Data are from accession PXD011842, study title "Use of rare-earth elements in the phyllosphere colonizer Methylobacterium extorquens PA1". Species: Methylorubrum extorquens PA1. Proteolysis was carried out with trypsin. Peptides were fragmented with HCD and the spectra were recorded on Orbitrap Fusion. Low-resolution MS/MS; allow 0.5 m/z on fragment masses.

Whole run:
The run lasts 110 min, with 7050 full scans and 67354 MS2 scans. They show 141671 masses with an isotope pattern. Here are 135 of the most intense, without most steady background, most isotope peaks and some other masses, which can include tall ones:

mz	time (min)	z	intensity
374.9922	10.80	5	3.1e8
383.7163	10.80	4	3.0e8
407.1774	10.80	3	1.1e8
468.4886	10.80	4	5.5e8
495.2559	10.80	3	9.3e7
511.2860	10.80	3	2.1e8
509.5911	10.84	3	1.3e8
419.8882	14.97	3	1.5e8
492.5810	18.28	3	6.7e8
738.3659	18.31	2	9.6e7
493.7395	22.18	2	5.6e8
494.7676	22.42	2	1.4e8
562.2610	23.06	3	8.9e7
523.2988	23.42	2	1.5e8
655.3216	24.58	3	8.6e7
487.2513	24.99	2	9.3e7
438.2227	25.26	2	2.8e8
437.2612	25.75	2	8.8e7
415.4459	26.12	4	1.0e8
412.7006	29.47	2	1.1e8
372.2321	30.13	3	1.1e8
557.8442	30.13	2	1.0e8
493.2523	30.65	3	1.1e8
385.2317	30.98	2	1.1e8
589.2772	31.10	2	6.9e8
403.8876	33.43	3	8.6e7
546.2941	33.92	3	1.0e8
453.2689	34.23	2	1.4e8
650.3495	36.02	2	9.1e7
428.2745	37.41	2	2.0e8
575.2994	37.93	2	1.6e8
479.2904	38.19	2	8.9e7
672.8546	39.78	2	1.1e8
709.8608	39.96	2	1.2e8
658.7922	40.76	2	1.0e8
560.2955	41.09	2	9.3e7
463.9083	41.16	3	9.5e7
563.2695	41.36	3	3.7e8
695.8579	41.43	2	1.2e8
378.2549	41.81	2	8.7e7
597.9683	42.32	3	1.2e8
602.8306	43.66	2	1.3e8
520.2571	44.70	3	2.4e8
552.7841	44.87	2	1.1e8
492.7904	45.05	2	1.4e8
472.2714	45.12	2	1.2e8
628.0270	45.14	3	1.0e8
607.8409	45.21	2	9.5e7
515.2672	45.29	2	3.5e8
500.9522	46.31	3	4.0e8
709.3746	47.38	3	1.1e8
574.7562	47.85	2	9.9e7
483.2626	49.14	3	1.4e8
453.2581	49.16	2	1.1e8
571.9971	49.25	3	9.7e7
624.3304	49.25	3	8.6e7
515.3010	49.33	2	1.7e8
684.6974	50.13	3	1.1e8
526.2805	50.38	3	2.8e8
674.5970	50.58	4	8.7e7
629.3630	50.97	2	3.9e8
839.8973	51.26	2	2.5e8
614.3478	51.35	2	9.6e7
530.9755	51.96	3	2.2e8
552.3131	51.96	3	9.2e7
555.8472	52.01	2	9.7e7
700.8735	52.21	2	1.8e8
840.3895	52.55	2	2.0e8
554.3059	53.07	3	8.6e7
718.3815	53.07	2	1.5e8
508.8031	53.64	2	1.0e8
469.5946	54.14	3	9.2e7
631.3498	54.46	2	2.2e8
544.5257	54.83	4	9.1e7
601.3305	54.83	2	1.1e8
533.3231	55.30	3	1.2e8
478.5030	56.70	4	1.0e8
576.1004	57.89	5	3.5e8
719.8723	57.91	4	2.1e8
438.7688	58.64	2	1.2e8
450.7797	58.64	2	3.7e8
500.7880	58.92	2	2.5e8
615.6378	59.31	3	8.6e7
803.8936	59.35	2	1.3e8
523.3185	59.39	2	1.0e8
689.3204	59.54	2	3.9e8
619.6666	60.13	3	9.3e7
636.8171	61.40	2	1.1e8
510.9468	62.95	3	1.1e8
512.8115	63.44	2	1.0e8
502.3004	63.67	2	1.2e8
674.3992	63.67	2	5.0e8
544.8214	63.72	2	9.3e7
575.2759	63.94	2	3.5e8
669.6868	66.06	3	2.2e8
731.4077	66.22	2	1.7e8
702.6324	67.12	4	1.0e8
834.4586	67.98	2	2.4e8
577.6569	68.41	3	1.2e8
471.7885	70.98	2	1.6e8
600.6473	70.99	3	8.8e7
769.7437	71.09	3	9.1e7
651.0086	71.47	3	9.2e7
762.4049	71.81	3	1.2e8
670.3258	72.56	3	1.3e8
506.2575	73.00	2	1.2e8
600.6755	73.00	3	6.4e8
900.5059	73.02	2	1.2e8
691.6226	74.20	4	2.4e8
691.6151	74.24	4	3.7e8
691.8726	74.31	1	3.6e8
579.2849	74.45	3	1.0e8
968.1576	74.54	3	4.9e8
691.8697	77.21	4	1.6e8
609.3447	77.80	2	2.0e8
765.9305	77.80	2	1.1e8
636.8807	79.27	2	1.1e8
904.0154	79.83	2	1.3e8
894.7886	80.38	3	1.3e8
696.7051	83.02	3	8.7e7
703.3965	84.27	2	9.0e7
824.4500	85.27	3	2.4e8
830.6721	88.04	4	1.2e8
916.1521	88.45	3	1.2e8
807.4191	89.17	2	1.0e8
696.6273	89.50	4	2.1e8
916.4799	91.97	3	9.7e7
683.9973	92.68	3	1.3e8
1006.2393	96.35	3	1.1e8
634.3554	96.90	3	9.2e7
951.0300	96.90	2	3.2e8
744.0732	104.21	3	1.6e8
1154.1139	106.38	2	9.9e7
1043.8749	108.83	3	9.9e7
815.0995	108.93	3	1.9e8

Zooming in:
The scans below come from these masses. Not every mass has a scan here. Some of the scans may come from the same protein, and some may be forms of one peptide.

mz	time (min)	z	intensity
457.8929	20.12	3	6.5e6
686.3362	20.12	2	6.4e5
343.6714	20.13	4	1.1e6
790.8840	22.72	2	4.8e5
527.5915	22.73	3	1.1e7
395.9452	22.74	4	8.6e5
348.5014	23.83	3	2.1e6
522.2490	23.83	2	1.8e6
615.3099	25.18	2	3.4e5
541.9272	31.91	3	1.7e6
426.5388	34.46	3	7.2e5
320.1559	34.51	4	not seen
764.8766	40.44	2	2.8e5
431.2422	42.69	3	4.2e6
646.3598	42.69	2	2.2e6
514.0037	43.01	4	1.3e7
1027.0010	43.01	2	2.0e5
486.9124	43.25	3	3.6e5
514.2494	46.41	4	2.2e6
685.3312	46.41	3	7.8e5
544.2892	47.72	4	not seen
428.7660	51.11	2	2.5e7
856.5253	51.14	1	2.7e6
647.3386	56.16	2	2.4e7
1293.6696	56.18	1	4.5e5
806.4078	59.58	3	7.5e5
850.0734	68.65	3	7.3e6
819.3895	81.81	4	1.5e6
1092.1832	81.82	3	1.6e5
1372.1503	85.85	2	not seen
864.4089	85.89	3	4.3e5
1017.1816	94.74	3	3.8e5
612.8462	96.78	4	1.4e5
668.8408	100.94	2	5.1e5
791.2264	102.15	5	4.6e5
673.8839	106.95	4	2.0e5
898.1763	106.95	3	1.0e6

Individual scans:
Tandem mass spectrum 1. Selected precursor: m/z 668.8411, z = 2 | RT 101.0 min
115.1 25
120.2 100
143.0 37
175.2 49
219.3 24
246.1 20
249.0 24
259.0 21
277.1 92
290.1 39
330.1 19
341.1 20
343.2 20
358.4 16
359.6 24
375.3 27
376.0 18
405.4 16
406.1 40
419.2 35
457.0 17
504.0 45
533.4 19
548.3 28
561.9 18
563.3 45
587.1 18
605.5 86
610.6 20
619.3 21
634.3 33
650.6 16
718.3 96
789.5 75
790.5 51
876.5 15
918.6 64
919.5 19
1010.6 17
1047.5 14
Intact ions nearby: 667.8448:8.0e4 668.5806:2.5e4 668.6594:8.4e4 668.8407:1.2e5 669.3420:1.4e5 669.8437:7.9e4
Annotated peaks:
175.2: y1
375.3: y3
605.5: y5
718.3: y6
789.5: y7
918.6: y8
1047.5: y9
143.0: b1
290.1: b2
419.2: b3
548.3: b4
619.3: b5
115.1: a1
120.2: immonium F
919.5: y8+i
Ranking: {"[+43.0058]-VFEEALTETVR": "strong, 90%"}
From: dTDP-glucose 4,6-dehydratase (rffG, A0A2N9ARY7, Methylorubrum extorquens)

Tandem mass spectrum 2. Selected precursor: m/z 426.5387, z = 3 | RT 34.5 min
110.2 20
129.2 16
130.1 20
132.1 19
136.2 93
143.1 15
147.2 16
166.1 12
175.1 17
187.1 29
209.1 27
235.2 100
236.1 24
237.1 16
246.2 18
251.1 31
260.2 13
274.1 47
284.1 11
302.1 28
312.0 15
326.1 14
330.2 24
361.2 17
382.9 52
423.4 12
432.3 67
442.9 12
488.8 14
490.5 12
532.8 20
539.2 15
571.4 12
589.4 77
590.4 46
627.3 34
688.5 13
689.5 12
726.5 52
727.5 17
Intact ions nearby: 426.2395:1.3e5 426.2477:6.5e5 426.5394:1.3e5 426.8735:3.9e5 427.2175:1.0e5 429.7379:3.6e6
Annotated peaks:
175.1: y1
246.2: y2
382.9: y3
627.3: y5
726.5: y6
432.3: y7^2
488.8: y8^2
302.1: b2
326.1: b5^2
284.1: b2-H2O
274.1: a2
110.2: immonium H
727.5: y6+i
Ranking: {"DWIHVEDHAR": "very strong, 99%"}
From: dTDP-glucose 4,6-dehydratase (rffG, A0A2N9ARY7, Methylorubrum extorquens)

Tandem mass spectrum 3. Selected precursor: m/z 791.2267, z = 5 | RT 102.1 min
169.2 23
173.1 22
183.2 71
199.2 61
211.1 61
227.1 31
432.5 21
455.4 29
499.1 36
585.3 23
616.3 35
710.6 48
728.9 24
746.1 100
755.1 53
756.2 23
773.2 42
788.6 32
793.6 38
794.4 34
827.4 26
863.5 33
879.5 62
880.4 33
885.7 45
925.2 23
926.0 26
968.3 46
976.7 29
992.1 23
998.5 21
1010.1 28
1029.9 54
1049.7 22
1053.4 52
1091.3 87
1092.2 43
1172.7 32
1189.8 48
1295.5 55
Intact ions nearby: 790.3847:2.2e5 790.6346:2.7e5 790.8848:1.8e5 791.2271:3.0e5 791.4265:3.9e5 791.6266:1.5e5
Annotated peaks:
863.5: y7
432.5: y7^2
976.7: y8
1010.1: y17^2
1189.8: y20^2
793.6: y20^3
968.3: y25^3
1029.9: y27^3
227.1: b2
1049.7: b10
885.7: b17^2
199.2: a2
1053.4: b20^2 or y28^3
1091.3: y18^2 or y29^3
Ranking: {"LIPLMILAALEGKPLPVYGDGLNERDWIHVEDHAR via the M+1 peak": "strong, 90%"}
From: dTDP-glucose 4,6-dehydratase (rffG, A0A2N9ARY7, Methylorubrum extorquens)

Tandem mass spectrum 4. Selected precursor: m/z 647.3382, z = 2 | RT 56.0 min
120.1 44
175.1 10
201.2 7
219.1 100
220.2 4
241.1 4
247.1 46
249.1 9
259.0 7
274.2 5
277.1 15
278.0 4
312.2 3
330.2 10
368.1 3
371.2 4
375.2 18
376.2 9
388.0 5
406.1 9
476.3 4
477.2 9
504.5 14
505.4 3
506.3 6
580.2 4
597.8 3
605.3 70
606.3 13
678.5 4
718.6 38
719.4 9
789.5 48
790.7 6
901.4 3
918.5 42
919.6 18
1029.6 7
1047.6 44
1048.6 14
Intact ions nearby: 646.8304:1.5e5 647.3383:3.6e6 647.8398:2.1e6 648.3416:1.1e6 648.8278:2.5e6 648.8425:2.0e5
Against scan 1, the neutral mass is about 43.01 Da lighter. Recurring here: that scan's y1, y3, y5, y6, y7, y8 and y9. Shifted by that mass: scan 1's b2 to 247.1.
Annotated peaks:
175.1: y1
274.2: y2
375.2: y3
504.5: y4
605.3: y5
718.6: y6
789.5: y7
918.5: y8
1047.6: y9
597.8: y10^2
247.1: b2
1029.6: y9-H2O
219.1: a2
477.2: a4
120.1: immonium F
606.3: y5+i
719.4: y6+i
790.7: y7+i
919.6: y8+i
1048.6: y9+i
Ranking: {"VFEEALTETVR": "very strong, 99%"}
From: dTDP-glucose 4,6-dehydratase (rffG, A0A2N9ARY7, Methylorubrum extorquens)

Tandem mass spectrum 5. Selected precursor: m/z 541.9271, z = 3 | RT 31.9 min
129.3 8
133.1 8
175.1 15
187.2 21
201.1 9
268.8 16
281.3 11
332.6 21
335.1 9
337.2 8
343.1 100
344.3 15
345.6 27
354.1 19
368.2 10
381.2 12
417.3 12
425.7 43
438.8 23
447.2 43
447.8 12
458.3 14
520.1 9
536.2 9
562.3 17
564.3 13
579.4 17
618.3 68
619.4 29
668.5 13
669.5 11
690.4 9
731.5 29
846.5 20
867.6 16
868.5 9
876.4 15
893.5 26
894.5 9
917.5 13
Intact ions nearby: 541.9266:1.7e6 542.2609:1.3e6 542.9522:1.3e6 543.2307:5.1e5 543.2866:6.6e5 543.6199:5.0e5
Annotated peaks:
175.1: y1
343.1: y3
458.3: y4
618.3: y5
731.5: y6
846.5: y7
917.5: y8
337.2: b2
579.4: b4
893.5: b7
447.2: b7^2
562.3: b4-NH3
536.2: p-H2O^3
619.4: y5+i
894.5: b7+i
Ranking: {"[+43.0058]-HRLEQADIC[+57.0215]DPAR": "moderate, 70%"}
From: dTDP-glucose 4,6-dehydratase (rffG, A0A2N9ARY7, Methylorubrum extorquens), if the peptide is right

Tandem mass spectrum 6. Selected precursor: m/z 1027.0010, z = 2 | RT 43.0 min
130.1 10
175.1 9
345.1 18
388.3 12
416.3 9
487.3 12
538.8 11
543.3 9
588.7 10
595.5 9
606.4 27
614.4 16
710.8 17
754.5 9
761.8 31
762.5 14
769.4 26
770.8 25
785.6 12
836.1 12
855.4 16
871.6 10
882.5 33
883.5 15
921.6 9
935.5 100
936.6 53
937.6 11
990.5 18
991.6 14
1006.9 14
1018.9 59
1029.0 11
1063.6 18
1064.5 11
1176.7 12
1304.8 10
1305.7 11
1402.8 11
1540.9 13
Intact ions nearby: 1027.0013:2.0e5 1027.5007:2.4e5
Annotated peaks:
175.1: y1
595.5: y5
935.5: y8
1063.6: y9
1176.7: y10
1304.8: y11
345.1: b3
416.3: b4
487.3: b5
990.5: b9
388.3: a4
606.4: a6
1018.9: p-NH3^2
936.6: y8+i
1064.5: y9+i
Ranking: {"ALC[+57.0215]AAFDQLKPENGPHER": "very strong, 99%"}
From: dTDP-glucose 4,6-dehydratase (rffG, A0A2N9ARY7, Methylorubrum extorquens)

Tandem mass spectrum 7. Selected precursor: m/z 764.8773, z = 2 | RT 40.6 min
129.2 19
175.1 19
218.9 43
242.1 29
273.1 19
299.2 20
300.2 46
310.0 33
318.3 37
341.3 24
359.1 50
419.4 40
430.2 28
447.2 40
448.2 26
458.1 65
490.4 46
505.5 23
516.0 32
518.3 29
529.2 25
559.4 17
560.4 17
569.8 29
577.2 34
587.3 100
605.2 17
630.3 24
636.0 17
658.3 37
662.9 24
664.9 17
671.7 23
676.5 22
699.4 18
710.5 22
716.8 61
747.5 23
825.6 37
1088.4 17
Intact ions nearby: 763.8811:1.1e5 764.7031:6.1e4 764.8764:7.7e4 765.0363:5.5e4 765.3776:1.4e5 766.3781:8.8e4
Annotated peaks: -
Ranking: no peptide assigned

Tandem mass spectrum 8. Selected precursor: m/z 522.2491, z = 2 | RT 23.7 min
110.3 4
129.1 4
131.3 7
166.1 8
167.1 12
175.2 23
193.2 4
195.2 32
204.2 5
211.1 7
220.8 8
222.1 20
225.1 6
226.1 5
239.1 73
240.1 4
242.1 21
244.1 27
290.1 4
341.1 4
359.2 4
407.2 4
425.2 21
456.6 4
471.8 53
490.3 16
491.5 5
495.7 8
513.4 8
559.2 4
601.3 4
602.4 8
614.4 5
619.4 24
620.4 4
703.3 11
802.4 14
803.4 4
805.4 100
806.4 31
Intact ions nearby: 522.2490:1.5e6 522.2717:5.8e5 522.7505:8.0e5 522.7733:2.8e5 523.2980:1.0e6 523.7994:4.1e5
Annotated peaks:
175.2: y1
290.1: y2
490.3: y4
619.4: y5
805.4: y6
471.8: y7^2
239.1: b2
425.2: b3
601.3: y5-H2O
602.4: y5-NH3
222.1: b2-NH3
407.2: b3-H2O
211.1: a2
513.4: p-H2O^2
620.4: y5+i
806.4: y6+i
Ranking: {"THWESLDR": "very strong, 99%"}
From: dTDP-glucose 4,6-dehydratase (rffG, A0A2N9ARY7, Methylorubrum extorquens)

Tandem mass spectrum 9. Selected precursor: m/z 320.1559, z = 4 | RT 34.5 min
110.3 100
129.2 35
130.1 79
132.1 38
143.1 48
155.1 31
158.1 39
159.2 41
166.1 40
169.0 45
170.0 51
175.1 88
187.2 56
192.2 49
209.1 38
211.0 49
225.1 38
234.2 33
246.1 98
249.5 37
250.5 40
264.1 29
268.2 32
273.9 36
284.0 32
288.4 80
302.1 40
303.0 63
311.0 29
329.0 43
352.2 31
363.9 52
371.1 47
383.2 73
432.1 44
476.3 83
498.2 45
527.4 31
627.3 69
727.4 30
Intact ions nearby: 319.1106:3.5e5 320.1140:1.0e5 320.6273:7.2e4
The same neutral mass as scan 2, at another charge and at about the same time. Shared peaks include scan 2's b2, y1, y2, y3, y5 and y7^2.
Annotated peaks:
175.1: y1
246.1: y2
383.2: y3
498.2: y4
627.3: y5
363.9: y6^2
432.1: y7^2
302.1: b2
159.2: immonium W
Ranking: {"DWIHVEDHAR": "very strong, 99%"}
From: dTDP-glucose 4,6-dehydratase (rffG, A0A2N9ARY7, Methylorubrum extorquens)

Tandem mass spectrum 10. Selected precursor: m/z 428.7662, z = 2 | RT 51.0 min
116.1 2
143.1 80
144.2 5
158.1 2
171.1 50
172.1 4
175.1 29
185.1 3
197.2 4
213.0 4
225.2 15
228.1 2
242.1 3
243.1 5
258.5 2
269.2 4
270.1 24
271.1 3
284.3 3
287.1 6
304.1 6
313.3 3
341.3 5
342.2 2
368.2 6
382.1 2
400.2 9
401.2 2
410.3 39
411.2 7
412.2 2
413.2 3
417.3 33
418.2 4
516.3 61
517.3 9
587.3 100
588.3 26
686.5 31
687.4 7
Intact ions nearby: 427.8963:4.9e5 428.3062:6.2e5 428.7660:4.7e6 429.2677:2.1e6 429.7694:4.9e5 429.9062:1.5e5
Annotated peaks:
175.1: y1
304.1: y2
417.3: y3
516.3: y4
587.3: y5
686.5: y6
171.1: b2
270.1: b3
341.3: b4
158.1: y1-NH3
287.1: y2-NH3
143.1: a2
313.3: a4
400.2: y3-NH3 or y7^2
418.2: y3+i
517.3: y4+i
588.3: y5+i
687.4: y6+i
Ranking: {"GLVAVLER": "very strong, 99%"}
From: dTDP-glucose 4,6-dehydratase (rffG, A0A2N9ARY7, Methylorubrum extorquens)

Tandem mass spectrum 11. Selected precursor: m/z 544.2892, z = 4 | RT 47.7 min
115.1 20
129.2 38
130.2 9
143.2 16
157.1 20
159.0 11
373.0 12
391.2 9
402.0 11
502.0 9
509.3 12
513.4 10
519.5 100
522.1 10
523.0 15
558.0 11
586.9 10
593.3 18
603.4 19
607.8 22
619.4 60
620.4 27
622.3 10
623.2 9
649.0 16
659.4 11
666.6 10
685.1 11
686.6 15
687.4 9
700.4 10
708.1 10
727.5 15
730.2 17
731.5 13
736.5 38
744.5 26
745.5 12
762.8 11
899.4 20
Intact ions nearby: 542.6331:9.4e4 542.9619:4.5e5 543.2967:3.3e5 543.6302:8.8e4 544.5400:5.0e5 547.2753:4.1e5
Annotated peaks:
586.9: y10^2
622.3: y11^2
686.6: y12^2
730.2: y13^2
519.5: y14^3
391.2: b3
619.4: b5
502.0: b9^2
666.6: b12^2
129.2: a1 or y1-H2O
744.5: y6 or b14^2
159.0: immonium W
620.4: b5+i
Ranking: {"RYAIDPSKAEAEVGWRPTK": "very strong, 99%"}
From: dTDP-glucose 4,6-dehydratase (rffG, A0A2N9ARY7, Methylorubrum extorquens)

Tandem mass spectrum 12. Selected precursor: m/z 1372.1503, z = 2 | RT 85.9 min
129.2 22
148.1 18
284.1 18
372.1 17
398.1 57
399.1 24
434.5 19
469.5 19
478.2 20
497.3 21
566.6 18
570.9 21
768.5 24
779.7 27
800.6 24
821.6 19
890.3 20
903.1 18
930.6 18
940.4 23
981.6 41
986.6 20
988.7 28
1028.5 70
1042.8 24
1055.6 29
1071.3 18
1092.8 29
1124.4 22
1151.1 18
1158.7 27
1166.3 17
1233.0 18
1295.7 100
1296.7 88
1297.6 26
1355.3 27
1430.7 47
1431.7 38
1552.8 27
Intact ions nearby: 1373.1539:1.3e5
Annotated peaks:
768.5: y6
986.6: y8
1295.7: y11
1552.8: y14
1124.4: y20^2
398.1: b3
497.3: b4
800.6: b7
1028.5: b9
988.7: b18^2
566.6: b5-H2O
1430.7: b13-H2O
469.5: a4
1296.7: y11+i
1431.7: b13-H2O+i
Ranking: {"FLHVSTDEVYGSLPPDAFFTEESR": "strong, 90%"}
From: dTDP-glucose 4,6-dehydratase (rffG, A0A2N9ARY7, Methylorubrum extorquens)

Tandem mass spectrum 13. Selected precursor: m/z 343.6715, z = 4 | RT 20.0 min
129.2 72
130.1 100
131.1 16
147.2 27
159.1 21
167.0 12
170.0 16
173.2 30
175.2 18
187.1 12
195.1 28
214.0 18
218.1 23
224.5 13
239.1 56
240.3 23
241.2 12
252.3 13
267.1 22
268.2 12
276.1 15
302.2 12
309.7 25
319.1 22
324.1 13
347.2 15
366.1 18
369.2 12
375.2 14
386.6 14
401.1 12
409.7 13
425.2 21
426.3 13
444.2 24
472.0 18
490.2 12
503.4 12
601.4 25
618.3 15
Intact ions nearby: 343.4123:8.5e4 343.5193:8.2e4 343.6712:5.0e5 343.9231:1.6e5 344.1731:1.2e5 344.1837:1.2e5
Relative to scan 8, the neutral mass is about 328.17 Da heavier. Shared peaks include scan 8's b2 and b3. Moved by the same mass: scan 8's y1 to 503.4 (y4 here), y2 to 618.3 (y5 here).
Annotated peaks:
147.2: y1
218.1: y2
347.2: y3
503.4: y4
618.3: y5
309.7: y5^2
366.1: y6^2
409.7: y7^2
239.1: b2
425.2: b3
129.2: y1-H2O
130.1: y1-NH3
159.1: immonium W
Ranking: {"THWESLDREAK": "very strong, 99%"}
From: dTDP-glucose 4,6-dehydratase (rffG, A0A2N9ARY7, Methylorubrum extorquens)

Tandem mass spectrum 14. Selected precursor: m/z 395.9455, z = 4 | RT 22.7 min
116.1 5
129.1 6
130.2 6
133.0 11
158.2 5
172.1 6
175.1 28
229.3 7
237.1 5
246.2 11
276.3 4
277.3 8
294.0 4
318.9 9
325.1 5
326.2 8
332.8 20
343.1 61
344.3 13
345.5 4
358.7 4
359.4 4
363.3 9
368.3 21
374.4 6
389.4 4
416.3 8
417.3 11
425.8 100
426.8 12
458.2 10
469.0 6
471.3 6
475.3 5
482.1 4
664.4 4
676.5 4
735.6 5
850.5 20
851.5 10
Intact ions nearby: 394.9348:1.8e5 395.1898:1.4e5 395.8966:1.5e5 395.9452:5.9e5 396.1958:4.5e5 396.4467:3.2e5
Annotated peaks:
175.1: y1
246.2: y2
343.1: y3
172.1: y3^2
458.2: y4
294.0: b2
664.4: b5
332.8: b5^2
368.3: b6^2
850.5: b7
425.8: b7^2
325.1: y3-H2O
326.2: y3-NH3
851.5: b7+i
Ranking: {"HRLEQADIC[+57.0215]DPAR": "very strong, 99%"}
From: dTDP-glucose 4,6-dehydratase (rffG, A0A2N9ARY7, Methylorubrum extorquens)

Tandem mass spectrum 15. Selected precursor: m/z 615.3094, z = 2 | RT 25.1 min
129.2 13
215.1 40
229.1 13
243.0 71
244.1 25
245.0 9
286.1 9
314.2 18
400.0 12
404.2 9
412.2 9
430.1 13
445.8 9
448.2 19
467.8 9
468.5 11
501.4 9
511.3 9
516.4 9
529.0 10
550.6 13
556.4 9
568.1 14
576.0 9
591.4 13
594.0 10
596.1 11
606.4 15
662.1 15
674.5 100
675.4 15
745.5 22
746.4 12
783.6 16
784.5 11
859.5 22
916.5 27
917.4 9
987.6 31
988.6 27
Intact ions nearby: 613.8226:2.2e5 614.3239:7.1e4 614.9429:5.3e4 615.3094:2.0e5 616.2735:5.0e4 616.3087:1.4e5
Annotated peaks:
448.2: y4
674.5: y6
745.5: y7
859.5: y8
916.5: y9
987.6: y10
243.0: b2
314.2: b3
556.4: b6
215.1: a2
286.1: a3
606.4: p-H2O^2
675.4: y6+i
746.4: y7+i
917.4: y9+i
Ranking: {"LEAGNAPESVSR": "very strong, 99%"}
From: histidine kinase (TK0001_6191, A0A2N9AZK8, Methylorubrum extorquens)

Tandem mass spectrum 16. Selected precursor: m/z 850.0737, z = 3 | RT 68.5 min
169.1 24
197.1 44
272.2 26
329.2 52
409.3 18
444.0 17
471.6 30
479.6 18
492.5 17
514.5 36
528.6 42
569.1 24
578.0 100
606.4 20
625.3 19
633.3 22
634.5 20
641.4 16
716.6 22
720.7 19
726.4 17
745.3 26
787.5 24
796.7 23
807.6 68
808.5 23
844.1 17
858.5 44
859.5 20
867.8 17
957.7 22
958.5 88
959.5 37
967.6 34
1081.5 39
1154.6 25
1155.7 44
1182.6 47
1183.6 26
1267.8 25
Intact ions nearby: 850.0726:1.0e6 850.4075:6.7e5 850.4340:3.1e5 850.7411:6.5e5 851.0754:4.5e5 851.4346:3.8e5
Annotated peaks:
272.2: y2
329.2: y3
492.5: y4
606.4: y5
720.7: y6
807.6: y7
967.6: y8
1081.5: y9
1182.6: y10
641.4: y11^2
625.3: b5
958.5: b8
528.6: b9^2
1154.6: b10
578.0: b10^2
1267.8: b11
808.5: y7+i
959.5: b8+i
1183.6: y10+i
Ranking: {"AWHETYGLPVLVTNC[+57.0215]SNNYGPR": "very strong, 99%"}
From: dTDP-glucose 4,6-dehydratase (rffG, A0A2N9ARY7, Methylorubrum extorquens)

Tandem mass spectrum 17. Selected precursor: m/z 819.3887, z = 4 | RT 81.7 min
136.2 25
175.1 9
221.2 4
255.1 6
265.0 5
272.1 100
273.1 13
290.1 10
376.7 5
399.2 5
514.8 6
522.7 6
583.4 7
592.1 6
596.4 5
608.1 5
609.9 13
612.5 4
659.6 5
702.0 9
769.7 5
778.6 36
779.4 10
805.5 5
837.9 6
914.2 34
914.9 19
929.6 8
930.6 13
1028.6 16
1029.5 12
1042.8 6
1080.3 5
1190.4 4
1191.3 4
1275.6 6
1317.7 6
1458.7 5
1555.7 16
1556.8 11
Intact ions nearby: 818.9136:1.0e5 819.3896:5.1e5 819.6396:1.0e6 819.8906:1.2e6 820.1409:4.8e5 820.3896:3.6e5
Annotated peaks:
175.1: y1
272.1: y2
914.2: y15^2
609.9: y15^3
1042.8: y18^2
929.6: b8
1028.6: b9
514.8: b9^2
1191.3: b10
596.4: b10^2
914.9: b17^2
255.1: y2-NH3
1317.7: b12-H2O
1555.7: y27-NH3^2 or y27-H2O^2
136.2: immonium Y
1029.5: b9+i
Ranking: {"FLHVSTDEVYGSLPPDAFFTEESRYDPR": "strong, 90%"}
From: dTDP-glucose 4,6-dehydratase (rffG, A0A2N9ARY7, Methylorubrum extorquens)

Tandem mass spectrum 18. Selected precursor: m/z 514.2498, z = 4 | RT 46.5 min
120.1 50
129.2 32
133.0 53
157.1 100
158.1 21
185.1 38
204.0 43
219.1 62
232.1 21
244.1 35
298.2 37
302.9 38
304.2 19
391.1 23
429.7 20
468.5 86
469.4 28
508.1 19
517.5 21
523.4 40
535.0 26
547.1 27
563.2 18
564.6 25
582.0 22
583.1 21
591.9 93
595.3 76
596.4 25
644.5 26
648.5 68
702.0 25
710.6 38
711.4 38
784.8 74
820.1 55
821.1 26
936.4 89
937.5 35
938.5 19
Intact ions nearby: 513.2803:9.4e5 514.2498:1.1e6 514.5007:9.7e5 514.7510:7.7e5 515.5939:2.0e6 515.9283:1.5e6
Annotated peaks:
304.2: y2
595.3: y5
298.2: y5^2
936.4: y8
784.8: y13^2
523.4: y13^3
820.1: y14^2
547.1: y14^3
185.1: b2
644.5: y11-H2O^2
702.0: y12-H2O^2
157.1: a2 or y1-H2O
710.6: y6 or y12^2
120.1: immonium F
596.4: y5+i
937.5: y8+i
Ranking: {"ALC[+57.0215]AAFDQLKPEN[+0.9840]GPHER": "strong, 85%"}
From: dTDP-glucose 4,6-dehydratase (rffG, A0A2N9ARY7, Methylorubrum extorquens)

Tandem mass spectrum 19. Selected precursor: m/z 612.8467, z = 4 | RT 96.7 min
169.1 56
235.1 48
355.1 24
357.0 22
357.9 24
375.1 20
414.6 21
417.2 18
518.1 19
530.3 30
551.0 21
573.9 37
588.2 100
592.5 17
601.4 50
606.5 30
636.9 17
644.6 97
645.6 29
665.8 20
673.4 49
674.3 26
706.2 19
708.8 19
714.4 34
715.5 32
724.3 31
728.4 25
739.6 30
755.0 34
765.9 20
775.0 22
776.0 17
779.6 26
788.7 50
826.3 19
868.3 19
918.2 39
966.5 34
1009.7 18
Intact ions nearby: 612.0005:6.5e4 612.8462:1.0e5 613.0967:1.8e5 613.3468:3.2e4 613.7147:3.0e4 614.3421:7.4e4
Annotated peaks:
417.2: y3
530.3: y4
601.4: y5
714.4: y6
357.9: y6^2
414.6: y7^2
606.5: y11^2
739.6: y13^2
775.0: y14^2
573.9: y16^3
966.5: y18^2
644.6: y18^3
1009.7: y19^2
673.4: y19^3
518.1: b5
551.0: b11^2
755.0: b15^2
868.3: b17^2
765.9: y14-H2O^2
169.1: a2
Ranking: {"VPAYSPDAVAEHTVALILALNRK": "very strong, 99%"}
From: Hydroxyacid dehydrogenase (BK022_23320, A0A1S1P165, Methylorubrum extorquens)

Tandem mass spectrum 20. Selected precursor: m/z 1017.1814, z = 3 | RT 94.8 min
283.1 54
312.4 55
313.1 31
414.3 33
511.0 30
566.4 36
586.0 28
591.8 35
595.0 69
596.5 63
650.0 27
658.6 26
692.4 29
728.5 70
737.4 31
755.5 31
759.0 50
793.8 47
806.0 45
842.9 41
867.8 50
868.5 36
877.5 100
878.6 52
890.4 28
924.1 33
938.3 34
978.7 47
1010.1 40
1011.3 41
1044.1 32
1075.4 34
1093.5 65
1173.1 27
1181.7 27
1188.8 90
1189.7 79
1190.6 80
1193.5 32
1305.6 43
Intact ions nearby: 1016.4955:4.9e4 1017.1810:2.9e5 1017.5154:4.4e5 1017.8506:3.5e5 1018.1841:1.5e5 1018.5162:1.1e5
Annotated peaks:
566.4: y4
877.5: y7
978.7: y8
1188.8: y10
595.0: y10^2
1190.6: b10
793.8: b14^2
867.8: b15^2
586.0: y10-H2O^2
650.0: y11-H2O^2
692.4: b12-H2O^2
1093.5: b9 or y19^2
1011.3: p-H2O^3
878.6: y7+i
1189.7: y10+i
Ranking: {"TTIYDRDLDPNPANFQPLTPLTYLDR": "strong, 90%"}
From: 3-methylmercaptopropionyl-CoA ligase (Mchl_4540, B7KP64, Methylorubrum extorquens)

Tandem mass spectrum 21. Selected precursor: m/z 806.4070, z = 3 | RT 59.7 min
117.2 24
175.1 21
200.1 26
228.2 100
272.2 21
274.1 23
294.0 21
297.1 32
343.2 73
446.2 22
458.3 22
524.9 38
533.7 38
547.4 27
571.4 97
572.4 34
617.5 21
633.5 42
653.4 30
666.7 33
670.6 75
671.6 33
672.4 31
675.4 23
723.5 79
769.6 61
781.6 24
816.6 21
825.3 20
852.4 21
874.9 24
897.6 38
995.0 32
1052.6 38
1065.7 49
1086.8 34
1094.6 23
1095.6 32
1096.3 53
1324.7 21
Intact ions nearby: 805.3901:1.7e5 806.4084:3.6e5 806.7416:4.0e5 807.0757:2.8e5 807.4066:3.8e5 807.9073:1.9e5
Annotated peaks:
175.1: y1
272.2: y2
343.2: y3
458.3: y4
571.4: y5
670.6: y6
769.6: y7
897.6: y8
1065.7: y10
1324.7: y13
1095.6: y22^2
228.2: b2
547.4: b11^2
825.3: b17^2
874.9: b18^2
653.4: y6-NH3
200.1: a2
572.4: y5+i
671.6: y6+i
Ranking: {"VQEASDVGHAVSGDPAQVVLDAPR": "very strong, 99%"}
From: Uncharacterized protein (TK0001_4873, A0A2N9AVZ1, Methylorubrum extorquens)

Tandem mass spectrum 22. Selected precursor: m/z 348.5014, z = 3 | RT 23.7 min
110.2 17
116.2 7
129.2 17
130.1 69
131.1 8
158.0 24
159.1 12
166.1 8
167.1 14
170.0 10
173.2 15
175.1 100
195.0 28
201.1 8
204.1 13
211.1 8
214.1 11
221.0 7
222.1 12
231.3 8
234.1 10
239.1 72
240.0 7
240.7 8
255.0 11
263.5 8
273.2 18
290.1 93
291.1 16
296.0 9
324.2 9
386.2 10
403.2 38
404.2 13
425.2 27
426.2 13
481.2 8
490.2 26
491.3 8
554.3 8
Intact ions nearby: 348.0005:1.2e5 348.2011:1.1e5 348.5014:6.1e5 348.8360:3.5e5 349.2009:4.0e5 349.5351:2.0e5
Same neutral mass as scan 8, in a different charge state and at about the same time. Recurring here: that scan's b2, b3, y1, y2 and y4.
Annotated peaks:
175.1: y1
290.1: y2
490.2: y4
239.1: b2
425.2: b3
554.3: b4
158.0: y1-NH3
386.2: y3-NH3
221.0: b2-H2O
211.1: a2
403.2: y3 or y6^2
159.1: immonium W
491.3: y4+i
Ranking: {"THWESLDR": "very strong, 99%"}
From: dTDP-glucose 4,6-dehydratase (rffG, A0A2N9ARY7, Methylorubrum extorquens)

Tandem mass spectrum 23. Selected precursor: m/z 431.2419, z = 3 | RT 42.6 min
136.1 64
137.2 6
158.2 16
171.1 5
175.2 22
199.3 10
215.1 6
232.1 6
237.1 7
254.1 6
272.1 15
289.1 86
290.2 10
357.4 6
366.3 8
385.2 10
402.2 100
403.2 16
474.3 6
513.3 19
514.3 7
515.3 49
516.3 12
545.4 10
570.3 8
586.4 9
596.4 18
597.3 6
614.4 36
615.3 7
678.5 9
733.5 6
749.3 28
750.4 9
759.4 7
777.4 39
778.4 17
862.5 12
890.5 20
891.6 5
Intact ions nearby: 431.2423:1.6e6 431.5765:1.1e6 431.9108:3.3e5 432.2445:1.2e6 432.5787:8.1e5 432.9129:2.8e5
Annotated peaks:
175.2: y1
232.1: y2
289.1: y3
402.2: y4
515.3: y5
678.5: y6
513.3: b5
614.4: b6
777.4: b7
890.5: b8
158.2: y1-NH3
215.1: y2-NH3
272.1: y3-NH3
385.2: y4-NH3
474.3: y9-H2O^2
366.3: b4-H2O
596.4: b6-H2O
759.4: b7-H2O
136.1: immonium Y
403.2: y4+i
514.3: b5+i
516.3: y5+i
615.3: b6+i
778.4: b7+i
891.6: b8+i
Ranking: {"GRLGETYLLGGR": "very strong, 99%"}
From: dTDP-glucose 4,6-dehydratase (rffG, A0A2N9ARY7, Methylorubrum extorquens)

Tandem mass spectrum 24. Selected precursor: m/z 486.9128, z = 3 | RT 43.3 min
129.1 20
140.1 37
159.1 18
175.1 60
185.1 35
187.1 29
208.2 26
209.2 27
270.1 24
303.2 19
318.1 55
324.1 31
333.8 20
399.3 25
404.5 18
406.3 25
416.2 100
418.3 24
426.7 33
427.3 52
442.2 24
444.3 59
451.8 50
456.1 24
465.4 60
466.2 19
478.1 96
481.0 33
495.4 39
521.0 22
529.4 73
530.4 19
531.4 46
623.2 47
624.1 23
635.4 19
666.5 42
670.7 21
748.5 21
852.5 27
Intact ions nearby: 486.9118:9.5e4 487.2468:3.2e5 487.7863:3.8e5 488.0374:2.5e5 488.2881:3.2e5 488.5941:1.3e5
Annotated peaks:
175.1: y1
303.2: y2
416.2: y3
529.4: y4
666.5: y5
333.8: y5^2
852.5: y6
426.7: y6^2
495.4: y7^2
270.1: b3
185.1: a2
442.2: a5
399.3: y3-NH3 or b4
481.0: p-H2O^3
159.1: immonium W
530.4: y4+i
Ranking: {"[-17.0265]-QTGEAHWHILQR": "very strong, 99%"}
From: Carbon-nitrogen hydrolase family protein (KEC54_18065, A0AAX3WA97, Methylorubrum extorquens)

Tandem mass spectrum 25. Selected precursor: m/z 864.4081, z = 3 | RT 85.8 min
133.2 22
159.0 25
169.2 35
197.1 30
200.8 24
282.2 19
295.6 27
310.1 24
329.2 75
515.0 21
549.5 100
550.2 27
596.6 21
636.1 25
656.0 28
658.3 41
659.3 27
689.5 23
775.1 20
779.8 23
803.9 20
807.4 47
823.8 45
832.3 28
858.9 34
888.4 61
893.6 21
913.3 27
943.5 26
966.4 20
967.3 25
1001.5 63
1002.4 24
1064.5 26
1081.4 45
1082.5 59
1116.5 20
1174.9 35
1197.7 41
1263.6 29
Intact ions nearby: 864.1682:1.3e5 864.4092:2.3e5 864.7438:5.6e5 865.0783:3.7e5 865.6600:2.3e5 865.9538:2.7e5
Annotated peaks: -
Ranking: no peptide assigned

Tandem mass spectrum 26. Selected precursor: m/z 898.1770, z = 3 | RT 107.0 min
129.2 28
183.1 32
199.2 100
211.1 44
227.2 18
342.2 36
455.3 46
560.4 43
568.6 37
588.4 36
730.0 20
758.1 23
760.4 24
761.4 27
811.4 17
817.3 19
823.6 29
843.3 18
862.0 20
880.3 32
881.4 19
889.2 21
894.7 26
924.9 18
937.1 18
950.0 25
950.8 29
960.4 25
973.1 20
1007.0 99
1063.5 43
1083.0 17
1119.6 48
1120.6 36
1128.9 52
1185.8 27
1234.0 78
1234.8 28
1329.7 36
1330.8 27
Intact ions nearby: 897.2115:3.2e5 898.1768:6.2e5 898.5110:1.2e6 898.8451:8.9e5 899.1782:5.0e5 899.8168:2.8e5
Annotated peaks:
588.4: y5
760.4: y7
1119.6: y10
560.4: y10^2
1329.7: y12
758.1: y14^2
950.0: y18^2
1007.0: y19^2
1063.5: y20^2
1128.9: y21^2
1234.0: y23^2
227.2: b2
568.6: b5
199.2: a2
1120.6: y10+i
1330.8: y12+i
Ranking: {"LIPLMILAALEGKPLPVYGDGLNER": "strong, 90%"}
From: dTDP-glucose 4,6-dehydratase (rffG, A0A2N9ARY7, Methylorubrum extorquens)

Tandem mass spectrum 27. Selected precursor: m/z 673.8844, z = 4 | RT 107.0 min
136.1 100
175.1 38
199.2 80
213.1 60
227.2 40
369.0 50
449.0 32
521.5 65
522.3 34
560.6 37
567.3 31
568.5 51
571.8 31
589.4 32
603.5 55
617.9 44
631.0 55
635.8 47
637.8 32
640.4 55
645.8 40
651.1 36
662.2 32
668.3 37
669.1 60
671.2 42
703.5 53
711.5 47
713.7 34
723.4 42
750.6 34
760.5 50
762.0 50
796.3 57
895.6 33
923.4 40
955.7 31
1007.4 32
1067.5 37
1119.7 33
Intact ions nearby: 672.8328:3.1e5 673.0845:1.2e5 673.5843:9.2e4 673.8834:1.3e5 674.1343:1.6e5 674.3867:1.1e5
The same neutral mass as scan 26, in a different charge state and at about the same time. The peaks in common include that scan's b2, b5, y7 and y10.
Annotated peaks:
175.1: y1
703.5: y6
760.5: y7
923.4: y8
1119.7: y10
227.2: b2
568.5: b5
199.2: a2
136.1: immonium Y
Ranking: {"LIPLMILAALEGKPLPVYGDGLNER": "strong, 90%"}
From: dTDP-glucose 4,6-dehydratase (rffG, A0A2N9ARY7, Methylorubrum extorquens)

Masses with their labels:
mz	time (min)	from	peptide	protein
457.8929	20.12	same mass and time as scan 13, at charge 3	THWESLDREAK	rffG
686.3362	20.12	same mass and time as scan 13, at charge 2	THWESLDREAK	rffG
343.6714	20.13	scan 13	THWESLDREAK	rffG
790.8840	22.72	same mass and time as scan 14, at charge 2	HRLEQADIC[+57.0215]DPAR	rffG
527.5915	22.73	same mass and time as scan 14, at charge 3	HRLEQADIC[+57.0215]DPAR	rffG
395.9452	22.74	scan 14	HRLEQADIC[+57.0215]DPAR	rffG
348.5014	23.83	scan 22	THWESLDR	rffG
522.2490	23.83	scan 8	THWESLDR	rffG
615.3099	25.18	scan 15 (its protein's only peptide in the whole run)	LEAGNAPESVSR	histidine kinase (A0A2N9AZK8) (rests on one peptide)
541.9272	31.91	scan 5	[+43.0058]-HRLEQADIC[+57.0215]DPAR (uncertain)	rffG, if the peptide is right
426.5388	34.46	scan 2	DWIHVEDHAR	rffG
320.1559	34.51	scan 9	DWIHVEDHAR	rffG
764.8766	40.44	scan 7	unknown	-
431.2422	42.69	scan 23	GRLGETYLLGGR	rffG
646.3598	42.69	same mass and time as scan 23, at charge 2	GRLGETYLLGGR	rffG
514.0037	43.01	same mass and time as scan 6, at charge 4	ALC[+57.0215]AAFDQLKPENGPHER	rffG
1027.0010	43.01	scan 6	ALC[+57.0215]AAFDQLKPENGPHER	rffG
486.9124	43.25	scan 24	[-17.0265]-QTGEAHWHILQR	Carbon-nitrogen hydrolase family protein (A0AAX3WA97)
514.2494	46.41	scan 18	ALC[+57.0215]AAFDQLKPEN[+0.9840]GPHER	rffG
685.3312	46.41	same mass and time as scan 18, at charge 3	ALC[+57.0215]AAFDQLKPEN[+0.9840]GPHER	rffG
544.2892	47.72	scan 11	RYAIDPSKAEAEVGWRPTK	rffG
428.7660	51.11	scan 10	GLVAVLER	rffG
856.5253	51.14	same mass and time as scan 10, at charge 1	GLVAVLER	rffG
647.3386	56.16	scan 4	VFEEALTETVR	rffG
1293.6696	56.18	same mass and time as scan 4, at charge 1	VFEEALTETVR	rffG
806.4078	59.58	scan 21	VQEASDVGHAVSGDPAQVVLDAPR	Uncharacterized protein (A0A2N9AVZ1)
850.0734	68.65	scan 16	AWHETYGLPVLVTNC[+57.0215]SNNYGPR	rffG
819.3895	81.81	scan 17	FLHVSTDEVYGSLPPDAFFTEESRYDPR	rffG
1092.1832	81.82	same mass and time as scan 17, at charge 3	FLHVSTDEVYGSLPPDAFFTEESRYDPR	rffG
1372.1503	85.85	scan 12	FLHVSTDEVYGSLPPDAFFTEESR	rffG
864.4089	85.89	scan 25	unknown	-
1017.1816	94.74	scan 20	TTIYDRDLDPNPANFQPLTPLTYLDR	3-methylmercaptopropionyl-CoA ligase (B7KP64)
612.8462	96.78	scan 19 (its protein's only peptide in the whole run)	VPAYSPDAVAEHTVALILALNRK	Hydroxyacid dehydrogenase (A0A1S1P165) (rests on one peptide)
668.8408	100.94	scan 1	[+43.0058]-VFEEALTETVR	rffG
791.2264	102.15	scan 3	LIPLMILAALEGKPLPVYGDGLNERDWIHVEDHAR via the M+1 peak	rffG
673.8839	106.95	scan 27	LIPLMILAALEGKPLPVYGDGLNER	rffG
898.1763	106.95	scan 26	LIPLMILAALEGKPLPVYGDGLNER	rffG

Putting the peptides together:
- Scans 1, 2, 3, 4, 6, 8, 9, 10, 11, 12, 13, 14, 16, 17, 18, 22, 23, 26 and 27: 14 peptides of dTDP-glucose 4,6-dehydratase (rffG, A0A2N9ARY7, Methylorubrum extorquens). These scans cover residues 52-64, 113-123, 128-155, 171-192, 198-252, 263-280 and 294-323 of its 352 residues. Scan 5 may belong here too.